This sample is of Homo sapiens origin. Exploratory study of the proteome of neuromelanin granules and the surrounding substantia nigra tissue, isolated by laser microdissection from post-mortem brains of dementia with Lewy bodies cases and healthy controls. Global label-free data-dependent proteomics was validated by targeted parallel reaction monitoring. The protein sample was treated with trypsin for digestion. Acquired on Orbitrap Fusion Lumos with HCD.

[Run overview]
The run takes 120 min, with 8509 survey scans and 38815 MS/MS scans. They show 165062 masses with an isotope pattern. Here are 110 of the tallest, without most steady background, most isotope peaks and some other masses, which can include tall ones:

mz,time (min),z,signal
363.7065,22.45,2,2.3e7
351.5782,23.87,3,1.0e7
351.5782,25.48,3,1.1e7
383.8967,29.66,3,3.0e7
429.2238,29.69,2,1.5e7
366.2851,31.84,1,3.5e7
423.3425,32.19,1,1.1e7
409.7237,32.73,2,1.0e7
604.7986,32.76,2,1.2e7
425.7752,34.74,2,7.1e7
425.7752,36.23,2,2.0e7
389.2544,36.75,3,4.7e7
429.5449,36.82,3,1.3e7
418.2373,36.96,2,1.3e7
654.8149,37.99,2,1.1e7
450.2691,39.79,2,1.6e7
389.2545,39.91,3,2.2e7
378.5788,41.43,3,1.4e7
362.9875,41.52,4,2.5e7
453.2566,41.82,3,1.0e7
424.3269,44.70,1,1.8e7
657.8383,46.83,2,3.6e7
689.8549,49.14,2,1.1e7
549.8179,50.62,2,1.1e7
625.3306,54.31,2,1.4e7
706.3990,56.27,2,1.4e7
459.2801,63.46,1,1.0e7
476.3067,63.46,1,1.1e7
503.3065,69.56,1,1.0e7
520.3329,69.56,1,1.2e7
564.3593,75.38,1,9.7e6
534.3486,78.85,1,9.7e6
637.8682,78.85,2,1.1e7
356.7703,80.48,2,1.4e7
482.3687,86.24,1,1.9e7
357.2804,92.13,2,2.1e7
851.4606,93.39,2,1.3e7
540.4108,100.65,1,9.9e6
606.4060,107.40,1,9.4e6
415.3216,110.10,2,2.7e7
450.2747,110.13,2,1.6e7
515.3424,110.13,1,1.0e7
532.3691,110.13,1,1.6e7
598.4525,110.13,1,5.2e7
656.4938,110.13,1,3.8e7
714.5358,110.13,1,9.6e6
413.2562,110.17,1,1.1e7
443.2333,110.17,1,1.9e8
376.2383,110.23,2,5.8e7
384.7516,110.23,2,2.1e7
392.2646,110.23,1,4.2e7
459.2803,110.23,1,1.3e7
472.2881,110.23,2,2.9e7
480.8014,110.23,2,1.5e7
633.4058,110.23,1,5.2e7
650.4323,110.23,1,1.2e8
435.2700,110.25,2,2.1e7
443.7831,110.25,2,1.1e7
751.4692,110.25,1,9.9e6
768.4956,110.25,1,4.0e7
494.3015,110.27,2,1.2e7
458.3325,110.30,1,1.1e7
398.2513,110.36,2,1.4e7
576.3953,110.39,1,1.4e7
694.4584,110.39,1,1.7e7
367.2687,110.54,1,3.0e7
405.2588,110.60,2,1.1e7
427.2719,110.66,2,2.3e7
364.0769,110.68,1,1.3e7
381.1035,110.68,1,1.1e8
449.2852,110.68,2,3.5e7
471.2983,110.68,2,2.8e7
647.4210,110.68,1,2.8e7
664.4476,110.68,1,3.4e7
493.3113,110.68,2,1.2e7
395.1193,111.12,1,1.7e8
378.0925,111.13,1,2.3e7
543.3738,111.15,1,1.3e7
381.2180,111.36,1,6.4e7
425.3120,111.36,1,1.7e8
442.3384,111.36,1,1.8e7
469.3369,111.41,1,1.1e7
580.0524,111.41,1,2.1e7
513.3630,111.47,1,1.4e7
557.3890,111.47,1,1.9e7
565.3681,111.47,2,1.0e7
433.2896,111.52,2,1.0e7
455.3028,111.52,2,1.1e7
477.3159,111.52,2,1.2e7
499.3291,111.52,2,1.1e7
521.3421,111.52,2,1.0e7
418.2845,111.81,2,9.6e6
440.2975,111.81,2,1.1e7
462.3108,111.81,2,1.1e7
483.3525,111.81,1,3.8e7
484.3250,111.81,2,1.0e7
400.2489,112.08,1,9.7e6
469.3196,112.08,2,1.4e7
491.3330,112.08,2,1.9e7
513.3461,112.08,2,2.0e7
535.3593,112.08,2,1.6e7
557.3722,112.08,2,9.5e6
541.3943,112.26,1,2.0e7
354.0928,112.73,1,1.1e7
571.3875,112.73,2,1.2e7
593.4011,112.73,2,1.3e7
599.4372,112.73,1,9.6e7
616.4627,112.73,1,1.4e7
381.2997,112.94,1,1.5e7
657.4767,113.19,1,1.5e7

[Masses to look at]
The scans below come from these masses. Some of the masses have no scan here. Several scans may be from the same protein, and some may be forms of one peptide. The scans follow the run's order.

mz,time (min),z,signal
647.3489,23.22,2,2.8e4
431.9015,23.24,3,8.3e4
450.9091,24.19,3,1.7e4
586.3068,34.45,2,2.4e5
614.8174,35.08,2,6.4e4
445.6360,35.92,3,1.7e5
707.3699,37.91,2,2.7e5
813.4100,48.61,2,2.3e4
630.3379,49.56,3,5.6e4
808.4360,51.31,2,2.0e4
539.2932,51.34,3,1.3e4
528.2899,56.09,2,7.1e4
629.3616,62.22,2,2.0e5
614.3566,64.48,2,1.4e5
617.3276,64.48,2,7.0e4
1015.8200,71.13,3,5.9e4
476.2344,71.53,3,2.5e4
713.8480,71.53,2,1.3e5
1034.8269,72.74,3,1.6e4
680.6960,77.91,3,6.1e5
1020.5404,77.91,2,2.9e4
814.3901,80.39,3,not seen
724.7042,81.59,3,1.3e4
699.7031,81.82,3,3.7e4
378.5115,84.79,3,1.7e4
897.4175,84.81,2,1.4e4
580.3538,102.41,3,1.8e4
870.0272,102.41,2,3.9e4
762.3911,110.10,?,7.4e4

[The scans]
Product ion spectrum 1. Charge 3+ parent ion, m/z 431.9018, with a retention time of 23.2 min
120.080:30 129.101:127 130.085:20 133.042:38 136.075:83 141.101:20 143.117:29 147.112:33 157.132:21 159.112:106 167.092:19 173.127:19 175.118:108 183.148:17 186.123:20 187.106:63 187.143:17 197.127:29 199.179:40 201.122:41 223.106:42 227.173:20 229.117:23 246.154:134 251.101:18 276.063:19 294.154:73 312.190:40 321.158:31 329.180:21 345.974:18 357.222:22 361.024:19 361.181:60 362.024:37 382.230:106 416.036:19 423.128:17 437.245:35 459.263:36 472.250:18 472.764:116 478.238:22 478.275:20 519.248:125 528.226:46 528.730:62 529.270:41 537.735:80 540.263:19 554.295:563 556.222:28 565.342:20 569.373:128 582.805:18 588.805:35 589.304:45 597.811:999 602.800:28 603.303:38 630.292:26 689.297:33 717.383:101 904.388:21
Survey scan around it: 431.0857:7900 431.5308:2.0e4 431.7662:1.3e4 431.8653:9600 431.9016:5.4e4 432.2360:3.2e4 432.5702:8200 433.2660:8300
First choice: VSYARPSSASIR - secure
Protein: ELAV-like protein 2 (ELAVL2, Q12926) (or a close relative)
Peak identities: 136.075 (imm Y) | 159.112 (a(2)) | 173.127 (internal-SI-28) | 175.118 (y(1)) | 187.106 (b(2)) | 201.122 (internal-SI) | 223.106 (internal-SY-28) | 251.101 (internal-SY) | 357.222 (y(3)-18) | 437.245 (y(8)^2+) | 472.764 (y(9)^2+) | 478.238 (internal-SYAR) | 554.295 (y(10)^2+) | 588.805 (y(11)-18^2+) | 589.304 (y(11)-18^2+ isotope) | 597.811 (y(11)^2+) | 603.303 (y(6)-17) | 717.383 (y(7))

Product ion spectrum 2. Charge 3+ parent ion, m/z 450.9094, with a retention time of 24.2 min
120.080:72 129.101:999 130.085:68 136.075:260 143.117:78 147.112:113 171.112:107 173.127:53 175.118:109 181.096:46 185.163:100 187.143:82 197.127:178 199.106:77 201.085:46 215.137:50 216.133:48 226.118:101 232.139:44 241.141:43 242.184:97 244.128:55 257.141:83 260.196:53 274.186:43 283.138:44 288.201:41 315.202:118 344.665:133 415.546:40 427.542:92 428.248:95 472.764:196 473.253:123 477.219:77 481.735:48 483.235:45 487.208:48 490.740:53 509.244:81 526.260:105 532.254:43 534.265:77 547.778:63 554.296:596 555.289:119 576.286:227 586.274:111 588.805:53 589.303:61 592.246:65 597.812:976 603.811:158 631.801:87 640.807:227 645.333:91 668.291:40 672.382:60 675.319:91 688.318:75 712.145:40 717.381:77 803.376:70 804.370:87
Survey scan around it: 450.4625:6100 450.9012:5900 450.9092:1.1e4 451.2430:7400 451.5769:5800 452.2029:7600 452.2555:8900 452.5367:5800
Compared with scan 1, this peptide measures about 57.02 Da heavier. Shared peaks include scan 1's y(1), y(7), y(9)^2+, y(10)^2+ and y(11)^2+. Shifted by that mass: that scan's b(2) to 244.128.
First choice: [Carbamidomethyl]-VSYARPSSASIR - favoured
Protein: ELAV-like protein 2 (ELAVL2, Q12926) (or a close relative), if the peptide is right
Peak identities: 129.101 (a(1)) | 136.075 (imm Y) | 175.118 (y(1)) | 216.133 (a(2)) | 226.118 (b(2)-18) | 244.128 (b(2)) | 288.201 (y(2)) | 472.764 (y(9)^2+) | 532.254 (b(10)^2+) | 554.296 (y(10)^2+) | 588.805 (b(11)^2+) | 589.303 (y(11)-17^2+) | 597.812 (y(11)^2+) | 717.381 (y(7))

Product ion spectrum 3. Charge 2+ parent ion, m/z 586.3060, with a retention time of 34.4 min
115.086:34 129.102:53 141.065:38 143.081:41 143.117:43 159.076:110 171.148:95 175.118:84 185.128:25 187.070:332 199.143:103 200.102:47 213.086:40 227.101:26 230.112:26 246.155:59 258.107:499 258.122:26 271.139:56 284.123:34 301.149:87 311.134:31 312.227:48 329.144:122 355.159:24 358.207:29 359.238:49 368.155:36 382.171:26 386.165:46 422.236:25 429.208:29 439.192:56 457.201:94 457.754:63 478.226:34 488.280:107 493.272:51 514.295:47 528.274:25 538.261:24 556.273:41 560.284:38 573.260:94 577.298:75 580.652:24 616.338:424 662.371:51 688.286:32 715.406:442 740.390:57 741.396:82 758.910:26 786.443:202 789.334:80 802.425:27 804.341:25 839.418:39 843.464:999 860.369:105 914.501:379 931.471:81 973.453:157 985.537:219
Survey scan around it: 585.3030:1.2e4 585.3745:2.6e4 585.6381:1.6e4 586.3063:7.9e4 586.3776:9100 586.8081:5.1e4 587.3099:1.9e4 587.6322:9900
First choice: GEAAGAVQELAR - secure
Protein: ProSAAS (PCSK1N, Q9UHG2)
Peak identities: 115.086 (internal-AA-28) | 143.081 (internal-AA) | 159.076 (a(2)) | 175.118 (y(1)) | 185.128 (internal-LA) | 187.070 (b(2)) | 200.102 (internal-AAG) | 230.112 (a(3)) | 246.155 (y(2)) | 258.107 (b(3)) | 271.139 (internal-AAGA) | 301.149 (a(4)) | 311.134 (b(4)-18) | 329.144 (b(4)) | 358.207 (y(6)^2+) | 359.238 (y(3)) | 368.155 (b(5)-18) | 386.165 (b(5)) | 422.236 (y(8)^2+) | 429.208 (a(6)) | 439.192 (b(6)-18) | 457.201 (b(6)) | 457.754 (y(9)^2+) | 488.280 (y(4)) | 493.272 (y(10)^2+) | 528.274 (a(7)) | 538.261 (b(7)-18) | 556.273 (b(7)) | 577.298 (precursor-18^2+) | 616.338 (y(5)) | 715.406 (y(6)) | 786.443 (y(7)) | 843.464 (y(8)) | 914.501 (y(9)) | 985.537 (y(10))

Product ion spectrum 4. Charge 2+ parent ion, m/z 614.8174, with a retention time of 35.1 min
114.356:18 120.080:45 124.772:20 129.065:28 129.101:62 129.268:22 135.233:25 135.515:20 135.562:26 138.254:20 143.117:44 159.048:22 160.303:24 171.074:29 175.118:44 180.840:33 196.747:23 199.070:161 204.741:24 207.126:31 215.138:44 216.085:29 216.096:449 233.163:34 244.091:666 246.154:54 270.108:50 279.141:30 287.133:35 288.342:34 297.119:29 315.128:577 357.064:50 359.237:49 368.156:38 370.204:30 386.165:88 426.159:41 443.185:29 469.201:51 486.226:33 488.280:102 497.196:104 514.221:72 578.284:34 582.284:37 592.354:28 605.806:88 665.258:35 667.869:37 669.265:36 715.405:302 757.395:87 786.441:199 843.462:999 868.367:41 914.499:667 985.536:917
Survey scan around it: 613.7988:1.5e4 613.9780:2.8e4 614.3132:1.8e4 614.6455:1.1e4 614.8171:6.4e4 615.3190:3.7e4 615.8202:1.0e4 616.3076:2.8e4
First choice: GE[Carbamidomethyl]AAGAVQELAR - outside chance; else [Carbamidomethyl]-GEAAGAVQELAR - outside chance
Protein: ProSAAS (PCSK1N, Q9UHG2), if the peptide is right
Peak identities (best match): 129.065 (internal-AG) | 175.118 (y(1)) | 216.096 (a(2)) | 244.091 (b(2)) | 246.154 (y(2)) | 287.133 (a(3)) | 297.119 (b(3)-18) | 315.128 (b(3)) | 359.237 (y(3)) | 368.156 (b(4)-18) | 386.165 (b(4)) | 443.185 (b(5)) | 486.226 (a(6)) | 488.280 (y(4)) | 514.221 (b(6)) | 605.806 (precursor-18^2+) | 715.405 (y(6)) | 786.441 (y(7)) | 843.462 (y(8)) | 914.499 (y(9)) | 985.536 (y(10))

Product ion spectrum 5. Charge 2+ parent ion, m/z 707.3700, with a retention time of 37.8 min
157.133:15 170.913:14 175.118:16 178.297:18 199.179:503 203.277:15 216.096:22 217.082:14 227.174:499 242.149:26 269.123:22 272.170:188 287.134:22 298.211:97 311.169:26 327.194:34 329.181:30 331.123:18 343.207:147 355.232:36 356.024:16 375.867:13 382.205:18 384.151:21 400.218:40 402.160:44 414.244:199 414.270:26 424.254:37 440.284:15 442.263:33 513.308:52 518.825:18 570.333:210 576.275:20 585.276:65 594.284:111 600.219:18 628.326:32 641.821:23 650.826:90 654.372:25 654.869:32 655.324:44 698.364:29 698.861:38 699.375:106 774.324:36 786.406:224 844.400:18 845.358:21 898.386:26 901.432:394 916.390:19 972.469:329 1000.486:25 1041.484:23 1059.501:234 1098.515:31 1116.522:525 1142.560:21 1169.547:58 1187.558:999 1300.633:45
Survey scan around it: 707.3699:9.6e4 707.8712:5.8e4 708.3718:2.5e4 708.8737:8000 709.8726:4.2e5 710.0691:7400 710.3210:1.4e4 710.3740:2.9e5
First choice: ILAGSADSEGVAAPR - secure
Protein: ProSAAS (PCSK1N, Q9UHG2)
Peak identities: 175.118 (y(1)) | 199.179 (a(2)) | 216.096 (internal-AGS) | 217.082 (internal-SE) | 227.174 (b(2)) | 242.149 (internal-LAG) | 272.170 (y(2)) | 287.134 (internal-AGSA) | 298.211 (b(3)) | 329.181 (internal-LAGS) | 331.123 (internal-GSAD) | 343.207 (y(3)) | 355.232 (b(4)) | 414.244 (y(4)) | 414.270 (a(5)) | 424.254 (b(5)-18) | 442.263 (b(5)) | 570.333 (y(6)) | 585.276 (y(13)-18^2+) | 594.284 (y(13)^2+) | 628.326 (b(7)) | 641.821 (y(14)-18^2+) | 650.826 (y(14)^2+) | 698.364 (precursor-18^2+) | 698.861 (precursor-18^2+ isotope) | 699.375 (y(7)) | 786.406 (y(8)) | 844.400 (b(9)) | 972.469 (y(10)) | 1000.486 (b(11)) | 1041.484 (y(11)-18) | 1059.501 (y(11)) | 1098.515 (y(12)-18) | 1116.522 (y(12)) | 1142.560 (b(13)) | 1169.547 (y(13)-18) | 1187.558 (y(13)) | 1300.633 (y(14))

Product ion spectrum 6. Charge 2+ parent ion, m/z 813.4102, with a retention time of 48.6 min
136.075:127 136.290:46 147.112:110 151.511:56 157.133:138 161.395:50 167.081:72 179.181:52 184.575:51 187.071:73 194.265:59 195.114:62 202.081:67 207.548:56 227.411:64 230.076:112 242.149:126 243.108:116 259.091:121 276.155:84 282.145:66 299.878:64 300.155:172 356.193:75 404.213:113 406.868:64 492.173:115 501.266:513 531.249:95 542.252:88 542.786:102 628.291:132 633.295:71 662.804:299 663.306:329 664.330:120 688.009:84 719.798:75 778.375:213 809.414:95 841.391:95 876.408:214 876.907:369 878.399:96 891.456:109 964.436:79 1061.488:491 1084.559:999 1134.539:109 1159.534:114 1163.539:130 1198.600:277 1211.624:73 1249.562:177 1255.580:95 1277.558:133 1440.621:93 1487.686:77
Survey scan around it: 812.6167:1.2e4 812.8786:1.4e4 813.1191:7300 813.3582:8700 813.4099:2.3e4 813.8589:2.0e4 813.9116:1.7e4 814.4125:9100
First choice: DAIQNPNDIQLQEK - secure
Protein: CYFIP-related Rac1 interactor A (CYRIA, Q9H0Q0)
Peak identities: 147.112 (y(1)) | 187.071 (b(2)) | 276.155 (y(2)) | 282.145 (b(3)-18) | 300.155 (b(3)) | 356.193 (internal-IQN) | 404.213 (y(3)) | 542.252 (b(5)) | 542.786 (y(9)^2+) | 964.436 (b(9)-17) | 1084.559 (y(9)) | 1198.600 (y(10))

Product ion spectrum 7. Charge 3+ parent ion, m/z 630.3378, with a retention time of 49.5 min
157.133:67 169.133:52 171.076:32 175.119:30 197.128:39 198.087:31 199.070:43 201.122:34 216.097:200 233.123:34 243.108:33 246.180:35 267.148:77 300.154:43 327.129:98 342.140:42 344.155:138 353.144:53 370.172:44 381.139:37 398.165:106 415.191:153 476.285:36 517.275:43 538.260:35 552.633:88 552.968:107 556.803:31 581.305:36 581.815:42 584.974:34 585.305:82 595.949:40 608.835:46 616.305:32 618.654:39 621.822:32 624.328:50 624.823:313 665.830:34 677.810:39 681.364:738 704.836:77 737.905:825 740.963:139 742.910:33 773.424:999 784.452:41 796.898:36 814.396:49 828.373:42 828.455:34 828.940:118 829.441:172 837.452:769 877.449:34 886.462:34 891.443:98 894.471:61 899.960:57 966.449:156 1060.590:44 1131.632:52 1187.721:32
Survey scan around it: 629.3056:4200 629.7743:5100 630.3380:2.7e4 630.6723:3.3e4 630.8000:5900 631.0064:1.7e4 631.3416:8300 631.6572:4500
First choice: TNQAILSQLYQSPNRR - secure
Protein: ELAV-like protein 2 (ELAVL2, Q12926)
Peak identities: 175.119 (y(1)) | 198.087 (b(2)-18) | 199.070 (b(2)-17) | 201.122 (internal-LS) | 216.097 (b(2)) | 243.108 (internal-NQ) | 327.129 (b(3)-17) | 344.155 (b(3)) | 398.165 (b(4)-17) | 415.191 (b(4)) | 517.275 (y(8)^2+) | 581.305 (y(9)^2+) | 616.305 (y(10)-17^2+) | 624.328 (precursor-18^3+) | 624.823 (y(10)^2+) | 681.364 (y(11)^2+) | 737.905 (y(12)^2+) | 773.424 (y(13)^2+) | 828.455 (y(14)-18^2+) | 828.940 (y(14)-17^2+) | 829.441 (y(14)-17^2+ isotope) | 837.452 (y(14)^2+) | 894.471 (y(15)^2+)

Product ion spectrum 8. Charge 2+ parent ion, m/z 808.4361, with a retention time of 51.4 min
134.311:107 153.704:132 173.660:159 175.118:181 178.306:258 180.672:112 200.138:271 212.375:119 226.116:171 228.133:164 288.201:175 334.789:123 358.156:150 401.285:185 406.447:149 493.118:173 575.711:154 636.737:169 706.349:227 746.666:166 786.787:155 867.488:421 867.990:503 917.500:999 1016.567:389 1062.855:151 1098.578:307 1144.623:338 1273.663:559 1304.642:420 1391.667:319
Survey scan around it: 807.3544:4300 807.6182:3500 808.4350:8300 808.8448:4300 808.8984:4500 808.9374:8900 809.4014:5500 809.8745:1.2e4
First choice: LTQEQVSDSQVLIR - secure
Protein: ER membrane protein complex subunit 3 (EMC3, Q9P0I2)
Peak identities: 175.118 (y(1)) | 288.201 (y(2)) | 401.285 (y(3)) | 917.500 (y(8)) | 1016.567 (y(9)) | 1144.623 (y(10)) | 1273.663 (y(11))

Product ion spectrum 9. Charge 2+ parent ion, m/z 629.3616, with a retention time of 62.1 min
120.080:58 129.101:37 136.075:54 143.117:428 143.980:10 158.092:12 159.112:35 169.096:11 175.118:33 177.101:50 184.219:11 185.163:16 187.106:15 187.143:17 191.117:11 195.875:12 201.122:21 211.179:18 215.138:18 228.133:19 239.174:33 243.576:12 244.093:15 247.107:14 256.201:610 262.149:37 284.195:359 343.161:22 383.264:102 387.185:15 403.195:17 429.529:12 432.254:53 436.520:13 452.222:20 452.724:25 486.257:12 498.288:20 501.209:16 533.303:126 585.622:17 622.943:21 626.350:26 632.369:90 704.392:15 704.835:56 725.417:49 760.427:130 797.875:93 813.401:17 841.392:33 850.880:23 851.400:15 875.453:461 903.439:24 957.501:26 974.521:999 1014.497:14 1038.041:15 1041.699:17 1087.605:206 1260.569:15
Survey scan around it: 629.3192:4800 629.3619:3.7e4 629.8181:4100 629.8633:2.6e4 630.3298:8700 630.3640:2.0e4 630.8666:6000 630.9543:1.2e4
First choice: [Carbamidomethyl]-ILVDQVTGISR - probable
Protein: ELAV-like protein 2 (ELAVL2, Q12926)
Peak identities: 143.117 (a(1)) | 158.092 (y(1)-17) | 175.118 (y(1)) | 201.122 (internal-VT) | 228.133 (internal-QV) | 244.093 (internal-DQ) | 256.201 (a(2)) | 262.149 (y(2)) | 284.195 (b(2)) | 343.161 (internal-VDQ) | 383.264 (b(3)) | 432.254 (y(4)) | 498.288 (b(4)) | 533.303 (y(5)) | 626.350 (b(5)) | 632.369 (y(6)) | 725.417 (b(6)) | 760.427 (y(7)) | 875.453 (y(8)) | 957.501 (y(9)-17) | 974.521 (y(9)) | 1087.605 (y(10))

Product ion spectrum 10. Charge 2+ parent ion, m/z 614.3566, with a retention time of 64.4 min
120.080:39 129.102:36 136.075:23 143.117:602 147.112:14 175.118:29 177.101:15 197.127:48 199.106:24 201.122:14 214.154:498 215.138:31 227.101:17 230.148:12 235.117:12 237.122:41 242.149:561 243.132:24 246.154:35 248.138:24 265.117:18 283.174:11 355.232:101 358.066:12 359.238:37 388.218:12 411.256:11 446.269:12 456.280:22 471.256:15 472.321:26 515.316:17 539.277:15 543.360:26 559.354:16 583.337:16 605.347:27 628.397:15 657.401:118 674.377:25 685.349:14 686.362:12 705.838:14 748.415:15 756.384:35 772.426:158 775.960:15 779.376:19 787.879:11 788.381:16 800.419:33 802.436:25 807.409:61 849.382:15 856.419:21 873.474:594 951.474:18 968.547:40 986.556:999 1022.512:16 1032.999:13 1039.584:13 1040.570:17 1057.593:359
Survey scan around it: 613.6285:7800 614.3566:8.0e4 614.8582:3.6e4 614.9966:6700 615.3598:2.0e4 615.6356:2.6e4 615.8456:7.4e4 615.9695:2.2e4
First choice: QLLAEVQALSR - probable
Protein: Coiled-coil domain-containing protein 88B (CCDC88B, A6NC98)
Peak identities: 175.118 (y(1)) | 201.122 (internal-LS) | 214.154 (a(2)) | 242.149 (b(2)) | 355.232 (b(3)) | 446.269 (y(4)) | 605.347 (precursor-18^2+) | 802.436 (y(7)) | 873.474 (y(8)) | 968.547 (y(9)-18) | 986.556 (y(9))

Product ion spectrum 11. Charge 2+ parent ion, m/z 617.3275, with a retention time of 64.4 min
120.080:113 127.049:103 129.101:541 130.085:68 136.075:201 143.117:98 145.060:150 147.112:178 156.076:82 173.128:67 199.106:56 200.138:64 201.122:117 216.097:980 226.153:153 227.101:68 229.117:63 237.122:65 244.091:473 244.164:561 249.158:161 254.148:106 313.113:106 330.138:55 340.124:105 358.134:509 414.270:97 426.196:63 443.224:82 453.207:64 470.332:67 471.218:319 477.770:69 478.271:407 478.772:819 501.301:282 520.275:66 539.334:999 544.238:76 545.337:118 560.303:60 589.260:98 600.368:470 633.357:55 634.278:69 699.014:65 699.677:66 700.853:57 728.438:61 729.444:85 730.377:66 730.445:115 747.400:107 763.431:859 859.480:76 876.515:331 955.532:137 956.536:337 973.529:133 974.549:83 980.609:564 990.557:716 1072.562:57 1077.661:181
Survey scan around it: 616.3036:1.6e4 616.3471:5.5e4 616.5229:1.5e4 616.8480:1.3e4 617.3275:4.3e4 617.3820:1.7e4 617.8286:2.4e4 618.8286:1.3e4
First choice: [Carbamidomethyl]-DANLYVSGLPK - uncertain; else D[Carbamidomethyl]ANLYVSGLPK - outside chance
Protein: ELAV-like protein 2 (ELAVL2, Q12926) (or a close relative), if the peptide is right
Peak identities (best match): 129.101 (y(1)-18) | 130.085 (y(1)-17) | 136.075 (imm Y) | 145.060 (a(1)) | 147.112 (y(1)) | 216.097 (a(2)) | 226.153 (y(2)-18) | 244.091 (b(2)) | 244.164 (y(2)) | 330.138 (a(3)) | 340.124 (b(3)-18) | 358.134 (b(3)) | 414.270 (y(4)) | 443.224 (a(4)) | 453.207 (b(4)-18) | 471.218 (b(4)) | 501.301 (y(5)) | 600.368 (y(6)) | 634.278 (b(5)) | 763.431 (y(7)) | 859.480 (y(8)-17) | 876.515 (y(8)) | 973.529 (y(9)-17) | 990.557 (y(9))

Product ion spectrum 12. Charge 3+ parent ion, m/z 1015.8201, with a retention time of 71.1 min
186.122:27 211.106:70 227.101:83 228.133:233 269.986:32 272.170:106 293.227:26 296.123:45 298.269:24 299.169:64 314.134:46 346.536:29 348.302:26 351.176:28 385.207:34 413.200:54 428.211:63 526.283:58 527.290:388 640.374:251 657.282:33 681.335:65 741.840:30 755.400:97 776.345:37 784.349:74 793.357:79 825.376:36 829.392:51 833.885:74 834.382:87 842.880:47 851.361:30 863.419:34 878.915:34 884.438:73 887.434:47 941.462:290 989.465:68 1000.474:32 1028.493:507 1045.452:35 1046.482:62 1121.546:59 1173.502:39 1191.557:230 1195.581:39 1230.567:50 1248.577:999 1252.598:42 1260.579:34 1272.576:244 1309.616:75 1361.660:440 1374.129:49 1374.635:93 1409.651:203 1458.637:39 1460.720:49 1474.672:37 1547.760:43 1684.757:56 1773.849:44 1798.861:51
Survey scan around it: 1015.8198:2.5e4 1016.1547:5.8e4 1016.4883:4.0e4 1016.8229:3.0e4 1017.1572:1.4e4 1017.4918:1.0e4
First choice: VQAENDFGKGPEPESVIGYSGEDLPSAPR - secure
Protein: a variant or close relative of Neurofascin (NFASC, O94856)
Peak identities: 186.122 (internal-GK) | 211.106 (b(2)-17) | 227.101 (internal-PE) | 228.133 (b(2)) | 272.170 (y(2)) | 296.123 (internal-PES-18) | 299.169 (b(3)) | 314.134 (internal-PES) | 413.200 (internal-PESV) | 428.211 (b(4)) | 526.283 (internal-PESVI) | 527.290 (y(5)) | 640.374 (y(6)) | 657.282 (b(6)) | 681.335 (y(13)^2+) | 755.400 (y(7)) | 784.349 (b(15)-18^2+) | 793.357 (b(15)^2+) | 833.885 (b(16)-18^2+) | 834.382 (b(16)-17^2+) | 878.915 (y(17)-17^2+) | 884.438 (y(8)) | 887.434 (y(17)^2+) | 941.462 (y(9)) | 989.465 (b(9)) | 1000.474 (y(19)^2+) | 1028.493 (y(10)) | 1046.482 (b(10)) | 1121.546 (y(22)^2+) | 1191.557 (y(11)) | 1230.567 (y(12)-18) | 1248.577 (y(12)) | 1252.598 (y(24)^2+) | 1272.576 (b(12)) | 1309.616 (y(25)^2+) | 1361.660 (y(13)) | 1374.129 (y(26)^2+) | 1374.635 (y(26)^2+ isotope) | 1409.651 (y(27)^2+) | 1460.720 (y(14)) | 1547.760 (y(15)) | 1684.757 (b(16)) | 1773.849 (y(17))

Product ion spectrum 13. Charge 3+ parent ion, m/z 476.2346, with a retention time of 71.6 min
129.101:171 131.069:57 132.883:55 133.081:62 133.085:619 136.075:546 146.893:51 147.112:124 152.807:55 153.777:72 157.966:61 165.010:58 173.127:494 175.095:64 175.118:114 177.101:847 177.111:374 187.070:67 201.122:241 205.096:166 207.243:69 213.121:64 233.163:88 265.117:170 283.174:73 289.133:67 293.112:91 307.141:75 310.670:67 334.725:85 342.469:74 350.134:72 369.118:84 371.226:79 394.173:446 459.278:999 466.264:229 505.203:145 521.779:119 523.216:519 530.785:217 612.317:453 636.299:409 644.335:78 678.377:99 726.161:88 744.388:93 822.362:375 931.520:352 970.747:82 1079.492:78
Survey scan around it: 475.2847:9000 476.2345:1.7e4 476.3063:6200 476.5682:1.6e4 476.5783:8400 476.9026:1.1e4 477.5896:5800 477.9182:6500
First choice: SLFGSIGEIESC[Carbamidomethyl]K - secure
Protein: ELAV-like protein 2 (ELAVL2, Q12926) (or a close relative)
Peak identities: 129.101 (y(1)-18) | 147.112 (y(1)) | 173.127 (a(2)) | 201.122 (b(2)) | 289.133 (y(2)-18) | 307.141 (y(2)) | 394.173 (y(3)) | 505.203 (y(4)-18) | 523.216 (y(4)) | 636.299 (y(5)) | 644.335 (b(7)-18) | 822.362 (y(7)) | 1079.492 (y(10))

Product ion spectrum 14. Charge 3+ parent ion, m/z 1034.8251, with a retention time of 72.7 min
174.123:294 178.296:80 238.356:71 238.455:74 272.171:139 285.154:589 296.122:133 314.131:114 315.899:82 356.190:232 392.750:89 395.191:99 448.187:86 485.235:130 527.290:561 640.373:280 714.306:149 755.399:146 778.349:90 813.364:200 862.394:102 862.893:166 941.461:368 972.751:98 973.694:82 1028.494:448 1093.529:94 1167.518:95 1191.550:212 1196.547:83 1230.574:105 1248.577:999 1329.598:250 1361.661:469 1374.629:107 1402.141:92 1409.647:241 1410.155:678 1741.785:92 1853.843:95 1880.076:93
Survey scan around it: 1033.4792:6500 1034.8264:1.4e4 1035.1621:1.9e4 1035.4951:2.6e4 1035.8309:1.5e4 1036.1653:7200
Compared with scan 12, the neutral mass is about 57.01 Da heavier. The peaks in common include scan 12's y(6), y(7), y(9), y(10), y(11), y(12), y(13) and y(27)^2+. Shifted by that mass: that scan's b(2) to 285.154, b(3) to 356.190, b(4) to 485.235, b(6) to 714.306, b(12) to 1329.598.
First choice: [Carbamidomethyl]-VQAENDFGKGPEPESVIGYSGEDLPSAPR - favoured
Protein: a variant or close relative of Neurofascin (NFASC, O94856), if the peptide is right
Peak identities: 272.171 (y(2)) | 285.154 (b(2)) | 296.122 (internal-PES-18) | 314.131 (internal-PES) | 356.190 (b(3)) | 485.235 (b(4)) | 527.290 (y(5)) | 640.373 (y(6)) | 714.306 (b(6)) | 755.399 (y(7)) | 778.349 (b(14)^2+) | 862.394 (b(16)-18^2+) | 862.893 (b(16)-17^2+) | 941.461 (y(9)) | 1028.494 (y(10)) | 1191.550 (y(11)) | 1230.574 (y(12)-18) | 1248.577 (y(12)) | 1329.598 (b(12)) | 1361.661 (y(13)) | 1409.647 (y(27)^2+) | 1410.155 (y(27)^2+ isotope) | 1741.785 (b(16))

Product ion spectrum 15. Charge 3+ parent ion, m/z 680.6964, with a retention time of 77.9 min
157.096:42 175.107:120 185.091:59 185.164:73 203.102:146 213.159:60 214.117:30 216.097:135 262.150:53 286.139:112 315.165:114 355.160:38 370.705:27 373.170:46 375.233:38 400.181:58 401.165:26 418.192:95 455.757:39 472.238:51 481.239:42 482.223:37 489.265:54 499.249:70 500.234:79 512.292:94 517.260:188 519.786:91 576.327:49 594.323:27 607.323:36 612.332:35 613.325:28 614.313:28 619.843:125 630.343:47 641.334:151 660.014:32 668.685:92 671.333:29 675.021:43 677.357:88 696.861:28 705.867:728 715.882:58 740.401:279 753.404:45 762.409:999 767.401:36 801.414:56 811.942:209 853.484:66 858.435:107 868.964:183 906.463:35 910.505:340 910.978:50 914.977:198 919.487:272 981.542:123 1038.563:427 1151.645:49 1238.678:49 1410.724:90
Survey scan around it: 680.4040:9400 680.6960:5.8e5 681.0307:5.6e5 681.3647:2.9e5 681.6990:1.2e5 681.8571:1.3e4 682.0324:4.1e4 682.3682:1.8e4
First choice: TTTNVLGDSLGAGIVEHLSR - secure
Protein: Excitatory amino acid transporter 1 (SLC1A3, P43003)
Peak identities: 175.107 (a(2)) | 185.091 (b(2)-18) | 185.164 (internal-VL-28) | 203.102 (b(2)) | 213.159 (internal-VL) | 214.117 (internal-NV) | 216.097 (internal-TN) | 262.150 (y(2)) | 286.139 (b(3)-18) | 315.165 (internal-TNV) | 370.705 (y(6)^2+) | 373.170 (internal-LGDS) | 375.233 (y(3)) | 400.181 (b(4)-18) | 401.165 (b(4)-17) | 418.192 (b(4)) | 455.757 (y(8)^2+) | 489.265 (a(5)) | 499.249 (b(5)-18) | 500.234 (b(5)-17) | 512.292 (y(4)) | 517.260 (b(5)) | 519.786 (y(10)^2+) | 576.327 (y(11)^2+) | 612.332 (b(6)-18) | 613.325 (y(18)^3+) | 619.843 (y(12)^2+) | 630.343 (b(6)) | 641.334 (y(5)) | 675.021 (precursor-17^3+) | 677.357 (y(13)^2+) | 696.861 (y(14)-18^2+) | 705.867 (y(14)^2+) | 740.401 (y(6)) | 753.404 (y(15)-18^2+) | 762.409 (y(15)^2+) | 811.942 (y(16)^2+) | 853.484 (y(7)) | 868.964 (y(17)^2+) | 910.505 (y(8)) | 910.978 (y(18)-17^2+) | 919.487 (y(18)^2+) | 981.542 (y(9)) | 1038.563 (y(10)) | 1151.645 (y(11)) | 1238.678 (y(12)) | 1410.724 (y(14))

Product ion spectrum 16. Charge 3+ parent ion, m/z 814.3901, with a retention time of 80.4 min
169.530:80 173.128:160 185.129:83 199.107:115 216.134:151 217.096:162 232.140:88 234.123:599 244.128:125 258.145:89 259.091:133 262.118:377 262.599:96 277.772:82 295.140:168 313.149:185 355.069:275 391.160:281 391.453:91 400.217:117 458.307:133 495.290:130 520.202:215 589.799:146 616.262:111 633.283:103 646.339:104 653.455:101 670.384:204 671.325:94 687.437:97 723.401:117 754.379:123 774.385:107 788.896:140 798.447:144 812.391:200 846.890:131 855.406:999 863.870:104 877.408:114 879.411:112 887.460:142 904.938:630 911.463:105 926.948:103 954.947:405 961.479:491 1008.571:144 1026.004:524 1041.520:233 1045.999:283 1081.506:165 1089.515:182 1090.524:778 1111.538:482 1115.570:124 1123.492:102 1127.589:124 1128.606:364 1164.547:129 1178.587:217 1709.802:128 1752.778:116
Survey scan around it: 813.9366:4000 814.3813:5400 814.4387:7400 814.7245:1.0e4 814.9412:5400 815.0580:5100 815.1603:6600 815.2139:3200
First choice: NFEELVSDSELHQDQPDILGR - secure
Protein: Reticulon-3 (RTN3, O95197)
Peak identities: 232.140 (y(2)) | 234.123 (a(2)) | 259.091 (internal-EE) | 262.118 (b(2)) | 391.160 (b(3)) | 458.307 (y(4)) | 520.202 (b(4)) | 589.799 (y(10)^2+) | 616.262 (b(5)-17) | 633.283 (b(5)) | 646.339 (y(11)^2+) | 670.384 (y(6)) | 754.379 (y(13)^2+) | 798.447 (y(7)) | 846.890 (y(15)-17^2+) | 855.406 (y(15)^2+) | 904.938 (y(16)^2+) | 961.479 (y(17)^2+) | 1026.004 (y(18)^2+) | 1041.520 (y(9)) | 1090.524 (y(19)^2+) | 1178.587 (y(10)) | 1709.802 (y(15))

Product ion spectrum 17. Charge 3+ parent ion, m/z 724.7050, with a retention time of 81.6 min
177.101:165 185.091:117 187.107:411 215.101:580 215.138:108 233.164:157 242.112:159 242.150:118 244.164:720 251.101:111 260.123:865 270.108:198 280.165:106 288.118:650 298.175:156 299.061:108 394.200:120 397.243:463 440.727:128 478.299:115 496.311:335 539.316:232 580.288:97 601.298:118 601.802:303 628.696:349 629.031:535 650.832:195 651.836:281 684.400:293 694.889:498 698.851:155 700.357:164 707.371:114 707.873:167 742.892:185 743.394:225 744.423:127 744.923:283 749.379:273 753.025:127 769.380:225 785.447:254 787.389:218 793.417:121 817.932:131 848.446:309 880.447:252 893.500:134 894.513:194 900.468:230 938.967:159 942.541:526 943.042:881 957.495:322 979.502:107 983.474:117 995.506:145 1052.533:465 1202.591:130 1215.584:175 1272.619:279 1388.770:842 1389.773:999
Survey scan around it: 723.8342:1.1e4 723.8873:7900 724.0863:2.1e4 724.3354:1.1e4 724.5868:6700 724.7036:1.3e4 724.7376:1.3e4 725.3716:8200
First choice: [Carbamidomethyl]-DKITGQSLGYGFVNYIDPK - outside chance; else DK[Carbamidomethyl]ITGQSLGYGFVNYIDPK - outside chance; else D[Carbamidomethyl]KITGQSLGYGFVNYIDPK - outside chance
Protein: ELAV-like protein 2 (ELAVL2, Q12926) (or a close relative), if the peptide is right
Peak identities (best match): 244.164 (y(2)) | 394.200 (b(7)^2+) | 580.288 (b(11)-18^2+) | 700.357 (b(6)) | 749.379 (y(6)) | 769.380 (b(14)^2+) | 787.389 (b(7)) | 848.446 (y(7)) | 900.468 (b(8)) | 957.495 (b(9)) | 995.506 (y(8)) | 1052.533 (y(9)) | 1272.619 (y(11))

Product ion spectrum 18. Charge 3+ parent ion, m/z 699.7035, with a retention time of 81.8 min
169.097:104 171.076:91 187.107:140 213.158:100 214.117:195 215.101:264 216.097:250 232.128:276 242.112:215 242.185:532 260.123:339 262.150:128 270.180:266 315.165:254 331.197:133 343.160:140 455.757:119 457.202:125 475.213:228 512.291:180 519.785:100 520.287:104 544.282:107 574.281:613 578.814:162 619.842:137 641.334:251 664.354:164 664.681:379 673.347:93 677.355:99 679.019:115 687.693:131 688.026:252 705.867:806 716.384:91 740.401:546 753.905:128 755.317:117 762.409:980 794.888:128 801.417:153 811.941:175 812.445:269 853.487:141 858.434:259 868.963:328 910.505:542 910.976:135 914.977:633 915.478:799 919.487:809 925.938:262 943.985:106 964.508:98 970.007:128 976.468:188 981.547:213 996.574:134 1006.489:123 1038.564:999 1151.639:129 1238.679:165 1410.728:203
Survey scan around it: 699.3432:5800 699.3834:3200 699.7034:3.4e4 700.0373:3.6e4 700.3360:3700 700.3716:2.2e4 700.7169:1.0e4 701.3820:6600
Against scan 15, this peptide measures about 57.02 Da heavier. The peaks in common include scan 15's y(12)^2+, y(13)^2+, y(14), y(14)^2+, y(15)^2+, y(16)^2+, y(17)^2+ and y(18)^2+. Moved by the same mass: scan 15's b(2) to 260.123, b(4) to 475.213, b(5) to 574.281.
First choice: [Carbamidomethyl]-TTTNVLGDSLGAGIVEHLSR - favoured
Protein: Excitatory amino acid transporter 1 (SLC1A3, P43003), if the peptide is right
Peak identities: 213.158 (internal-VL) | 214.117 (internal-NV) | 216.097 (internal-TN) | 232.128 (a(2)) | 242.112 (b(2)-18) | 260.123 (b(2)) | 262.150 (y(2)) | 270.180 (internal-VLG) | 315.165 (internal-TNV) | 343.160 (b(3)-18) | 455.757 (y(8)^2+) | 457.202 (b(4)-18) | 475.213 (b(4)) | 512.291 (y(4)) | 519.785 (y(10)^2+) | 520.287 (y(10)^2+ isotope) | 574.281 (b(5)) | 619.842 (y(12)^2+) | 641.334 (y(5)) | 677.355 (y(13)^2+) | 705.867 (y(14)^2+) | 740.401 (y(6)) | 762.409 (y(15)^2+) | 811.941 (y(16)^2+) | 812.445 (y(16)^2+ isotope) | 853.487 (y(7)) | 868.963 (y(17)^2+) | 910.505 (y(8)) | 910.976 (y(18)-17^2+) | 919.487 (y(18)^2+) | 964.508 (y(9)-17) | 970.007 (y(19)^2+) | 981.547 (y(9)) | 1038.564 (y(10)) | 1151.639 (y(11)) | 1238.679 (y(12)) | 1410.728 (y(14))

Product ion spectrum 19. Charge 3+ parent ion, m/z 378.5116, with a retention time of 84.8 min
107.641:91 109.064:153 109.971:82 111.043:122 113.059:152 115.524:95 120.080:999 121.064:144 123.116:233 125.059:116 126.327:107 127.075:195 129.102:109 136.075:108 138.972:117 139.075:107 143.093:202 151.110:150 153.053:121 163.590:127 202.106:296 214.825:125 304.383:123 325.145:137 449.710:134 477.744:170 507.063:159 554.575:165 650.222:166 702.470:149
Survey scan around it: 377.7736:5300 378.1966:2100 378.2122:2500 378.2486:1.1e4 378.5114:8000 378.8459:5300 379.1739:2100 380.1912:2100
First choice: no confident match

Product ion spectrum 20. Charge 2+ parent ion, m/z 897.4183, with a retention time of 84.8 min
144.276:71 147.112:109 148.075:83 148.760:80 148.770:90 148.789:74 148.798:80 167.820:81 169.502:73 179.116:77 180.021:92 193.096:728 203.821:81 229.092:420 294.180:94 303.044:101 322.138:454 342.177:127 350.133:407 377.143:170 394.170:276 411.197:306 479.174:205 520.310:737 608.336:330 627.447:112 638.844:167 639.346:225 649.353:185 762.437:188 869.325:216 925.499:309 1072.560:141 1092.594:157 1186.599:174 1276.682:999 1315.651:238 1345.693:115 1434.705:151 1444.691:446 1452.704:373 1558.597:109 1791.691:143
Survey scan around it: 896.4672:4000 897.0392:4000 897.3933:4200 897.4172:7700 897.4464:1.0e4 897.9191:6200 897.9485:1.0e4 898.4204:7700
First choice: [Carbamidomethyl]-YEEENFYLEPYLK - uncertain; else YE[Carbamidomethyl]EENFYLEPYLK - outside chance
Protein: Cytochrome b-c1 complex subunit 7 (UQCRB, P14927), if the peptide is right
Peak identities (best match): 147.112 (y(1)) | 193.096 (a(1)) | 322.138 (a(2)) | 350.133 (b(2)) | 479.174 (b(3)) | 520.310 (y(4)) | 649.353 (y(5)) | 762.437 (y(6)) | 869.325 (b(6)) | 925.499 (y(7)) | 1072.560 (y(8)) | 1186.599 (y(9)) | 1315.651 (y(10)) | 1444.691 (y(11))

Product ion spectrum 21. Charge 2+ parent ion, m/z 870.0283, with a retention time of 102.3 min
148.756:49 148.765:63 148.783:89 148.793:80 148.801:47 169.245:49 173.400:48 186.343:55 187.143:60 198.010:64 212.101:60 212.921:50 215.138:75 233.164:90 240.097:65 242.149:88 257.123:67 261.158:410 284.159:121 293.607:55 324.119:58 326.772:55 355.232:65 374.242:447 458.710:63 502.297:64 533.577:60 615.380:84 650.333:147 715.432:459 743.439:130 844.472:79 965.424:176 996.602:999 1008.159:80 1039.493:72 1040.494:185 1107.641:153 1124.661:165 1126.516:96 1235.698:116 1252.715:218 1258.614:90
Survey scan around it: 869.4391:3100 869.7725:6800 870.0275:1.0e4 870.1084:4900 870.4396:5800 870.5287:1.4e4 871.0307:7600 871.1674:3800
First choice: LFLLQQPLAPSGLTLK - probable
Protein: Rhomboid domain-containing protein 2 (RHBDD2, Q6NTF9)
Peak identities: 187.143 (internal-LT-28) | 215.138 (internal-LT) | 233.164 (a(2)) | 242.149 (internal-LQ) | 257.123 (internal-QQ) | 261.158 (b(2)) | 355.232 (internal-LLQ) | 374.242 (b(3)) | 502.297 (internal-FLLQ) | 615.380 (b(5)) | 715.432 (y(7)) | 743.439 (b(6)) | 996.602 (y(10)) | 1107.641 (y(11)-17) | 1124.661 (y(11)) | 1235.698 (y(12)-17) | 1252.715 (y(12))

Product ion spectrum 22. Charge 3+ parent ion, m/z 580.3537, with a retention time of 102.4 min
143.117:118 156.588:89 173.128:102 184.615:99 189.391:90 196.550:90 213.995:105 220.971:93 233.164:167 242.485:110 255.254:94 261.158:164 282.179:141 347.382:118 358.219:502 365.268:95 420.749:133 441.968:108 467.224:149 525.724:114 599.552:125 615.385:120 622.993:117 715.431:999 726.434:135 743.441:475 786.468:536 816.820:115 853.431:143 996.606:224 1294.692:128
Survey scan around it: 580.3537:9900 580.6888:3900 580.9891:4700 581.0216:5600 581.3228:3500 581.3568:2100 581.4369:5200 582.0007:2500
Same neutral mass as scan 21, at another charge and at about the same time. Recurring here: scan 21's b(2), b(5), b(6), y(7) and y(10).
First choice: LFLLQQPLAPSGLTLK - probable
Protein: Rhomboid domain-containing protein 2 (RHBDD2, Q6NTF9)
Peak identities: 233.164 (a(2)) | 261.158 (b(2)) | 282.179 (internal-PLA) | 358.219 (y(7)^2+) | 615.385 (b(5)) | 715.431 (y(7)) | 743.441 (b(6)) | 786.468 (y(8)) | 996.606 (y(10))

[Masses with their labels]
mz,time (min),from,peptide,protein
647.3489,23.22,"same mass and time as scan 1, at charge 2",VSYARPSSASIR,ELAVL2 (or a close relative)
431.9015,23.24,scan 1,VSYARPSSASIR,ELAVL2 (or a close relative)
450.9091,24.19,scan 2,[Carbamidomethyl]-VSYARPSSASIR (uncertain),"ELAVL2 (or a close relative), if the peptide is right"
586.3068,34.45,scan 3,GEAAGAVQELAR,PCSK1N
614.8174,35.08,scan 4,GE[Carbamidomethyl]AAGAVQELAR (only a guess),"PCSK1N, if the peptide is right"
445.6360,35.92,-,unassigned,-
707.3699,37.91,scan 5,ILAGSADSEGVAAPR,PCSK1N
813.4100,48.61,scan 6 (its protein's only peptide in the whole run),DAIQNPNDIQLQEK,CYRIA (rests on one peptide)
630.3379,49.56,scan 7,TNQAILSQLYQSPNRR,ELAVL2
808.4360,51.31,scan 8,LTQEQVSDSQVLIR,EMC3
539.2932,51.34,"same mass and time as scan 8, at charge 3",LTQEQVSDSQVLIR,EMC3
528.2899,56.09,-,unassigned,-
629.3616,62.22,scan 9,[Carbamidomethyl]-ILVDQVTGISR,ELAVL2
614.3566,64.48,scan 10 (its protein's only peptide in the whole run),QLLAEVQALSR,CCDC88B (rests on one peptide)
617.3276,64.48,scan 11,[Carbamidomethyl]-DANLYVSGLPK (uncertain),"ELAVL2 (or a close relative), if the peptide is right"
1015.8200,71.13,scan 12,VQAENDFGKGPEPESVIGYSGEDLPSAPR,a variant or close relative of NFASC
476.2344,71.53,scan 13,SLFGSIGEIESC[Carbamidomethyl]K,ELAVL2 (or a close relative)
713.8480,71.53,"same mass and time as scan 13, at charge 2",SLFGSIGEIESC[Carbamidomethyl]K,ELAVL2 (or a close relative)
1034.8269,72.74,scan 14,[Carbamidomethyl]-VQAENDFGKGPEPESVIGYSGEDLPSAPR (uncertain),"a variant or close relative of NFASC, if the peptide is right"
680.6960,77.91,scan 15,TTTNVLGDSLGAGIVEHLSR,SLC1A3
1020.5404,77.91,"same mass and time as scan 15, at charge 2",TTTNVLGDSLGAGIVEHLSR,SLC1A3
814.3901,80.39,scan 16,NFEELVSDSELHQDQPDILGR,RTN3
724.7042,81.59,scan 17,[Carbamidomethyl]-DKITGQSLGYGFVNYIDPK (only a guess),"ELAVL2 (or a close relative), if the peptide is right"
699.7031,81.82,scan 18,[Carbamidomethyl]-TTTNVLGDSLGAGIVEHLSR (uncertain),"SLC1A3, if the peptide is right"
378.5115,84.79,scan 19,unassigned,-
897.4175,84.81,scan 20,[Carbamidomethyl]-YEEENFYLEPYLK (uncertain),"UQCRB, if the peptide is right"
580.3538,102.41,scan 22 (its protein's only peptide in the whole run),LFLLQQPLAPSGLTLK,RHBDD2 (rests on one peptide)
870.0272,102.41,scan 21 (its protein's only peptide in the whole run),LFLLQQPLAPSGLTLK,RHBDD2 (rests on one peptide)
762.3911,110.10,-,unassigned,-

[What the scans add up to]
- Scans 1, 7, 9 and 13: 4 peptides of ELAV-like protein 2 (ELAVL2, Q12926). These scans cover residues 57-69, 112-123, 156-166 and 210-225 of its 359 residues. 2 of the peptides could also come from a close relative. Scans 2, 11 and 17 may belong here too.
- Scans 3 and 5: 2 peptides of ProSAAS (PCSK1N, Q9UHG2). These scans cover residues 66-77 and 202-216 of its 260 residues. Scan 4 may belong here too.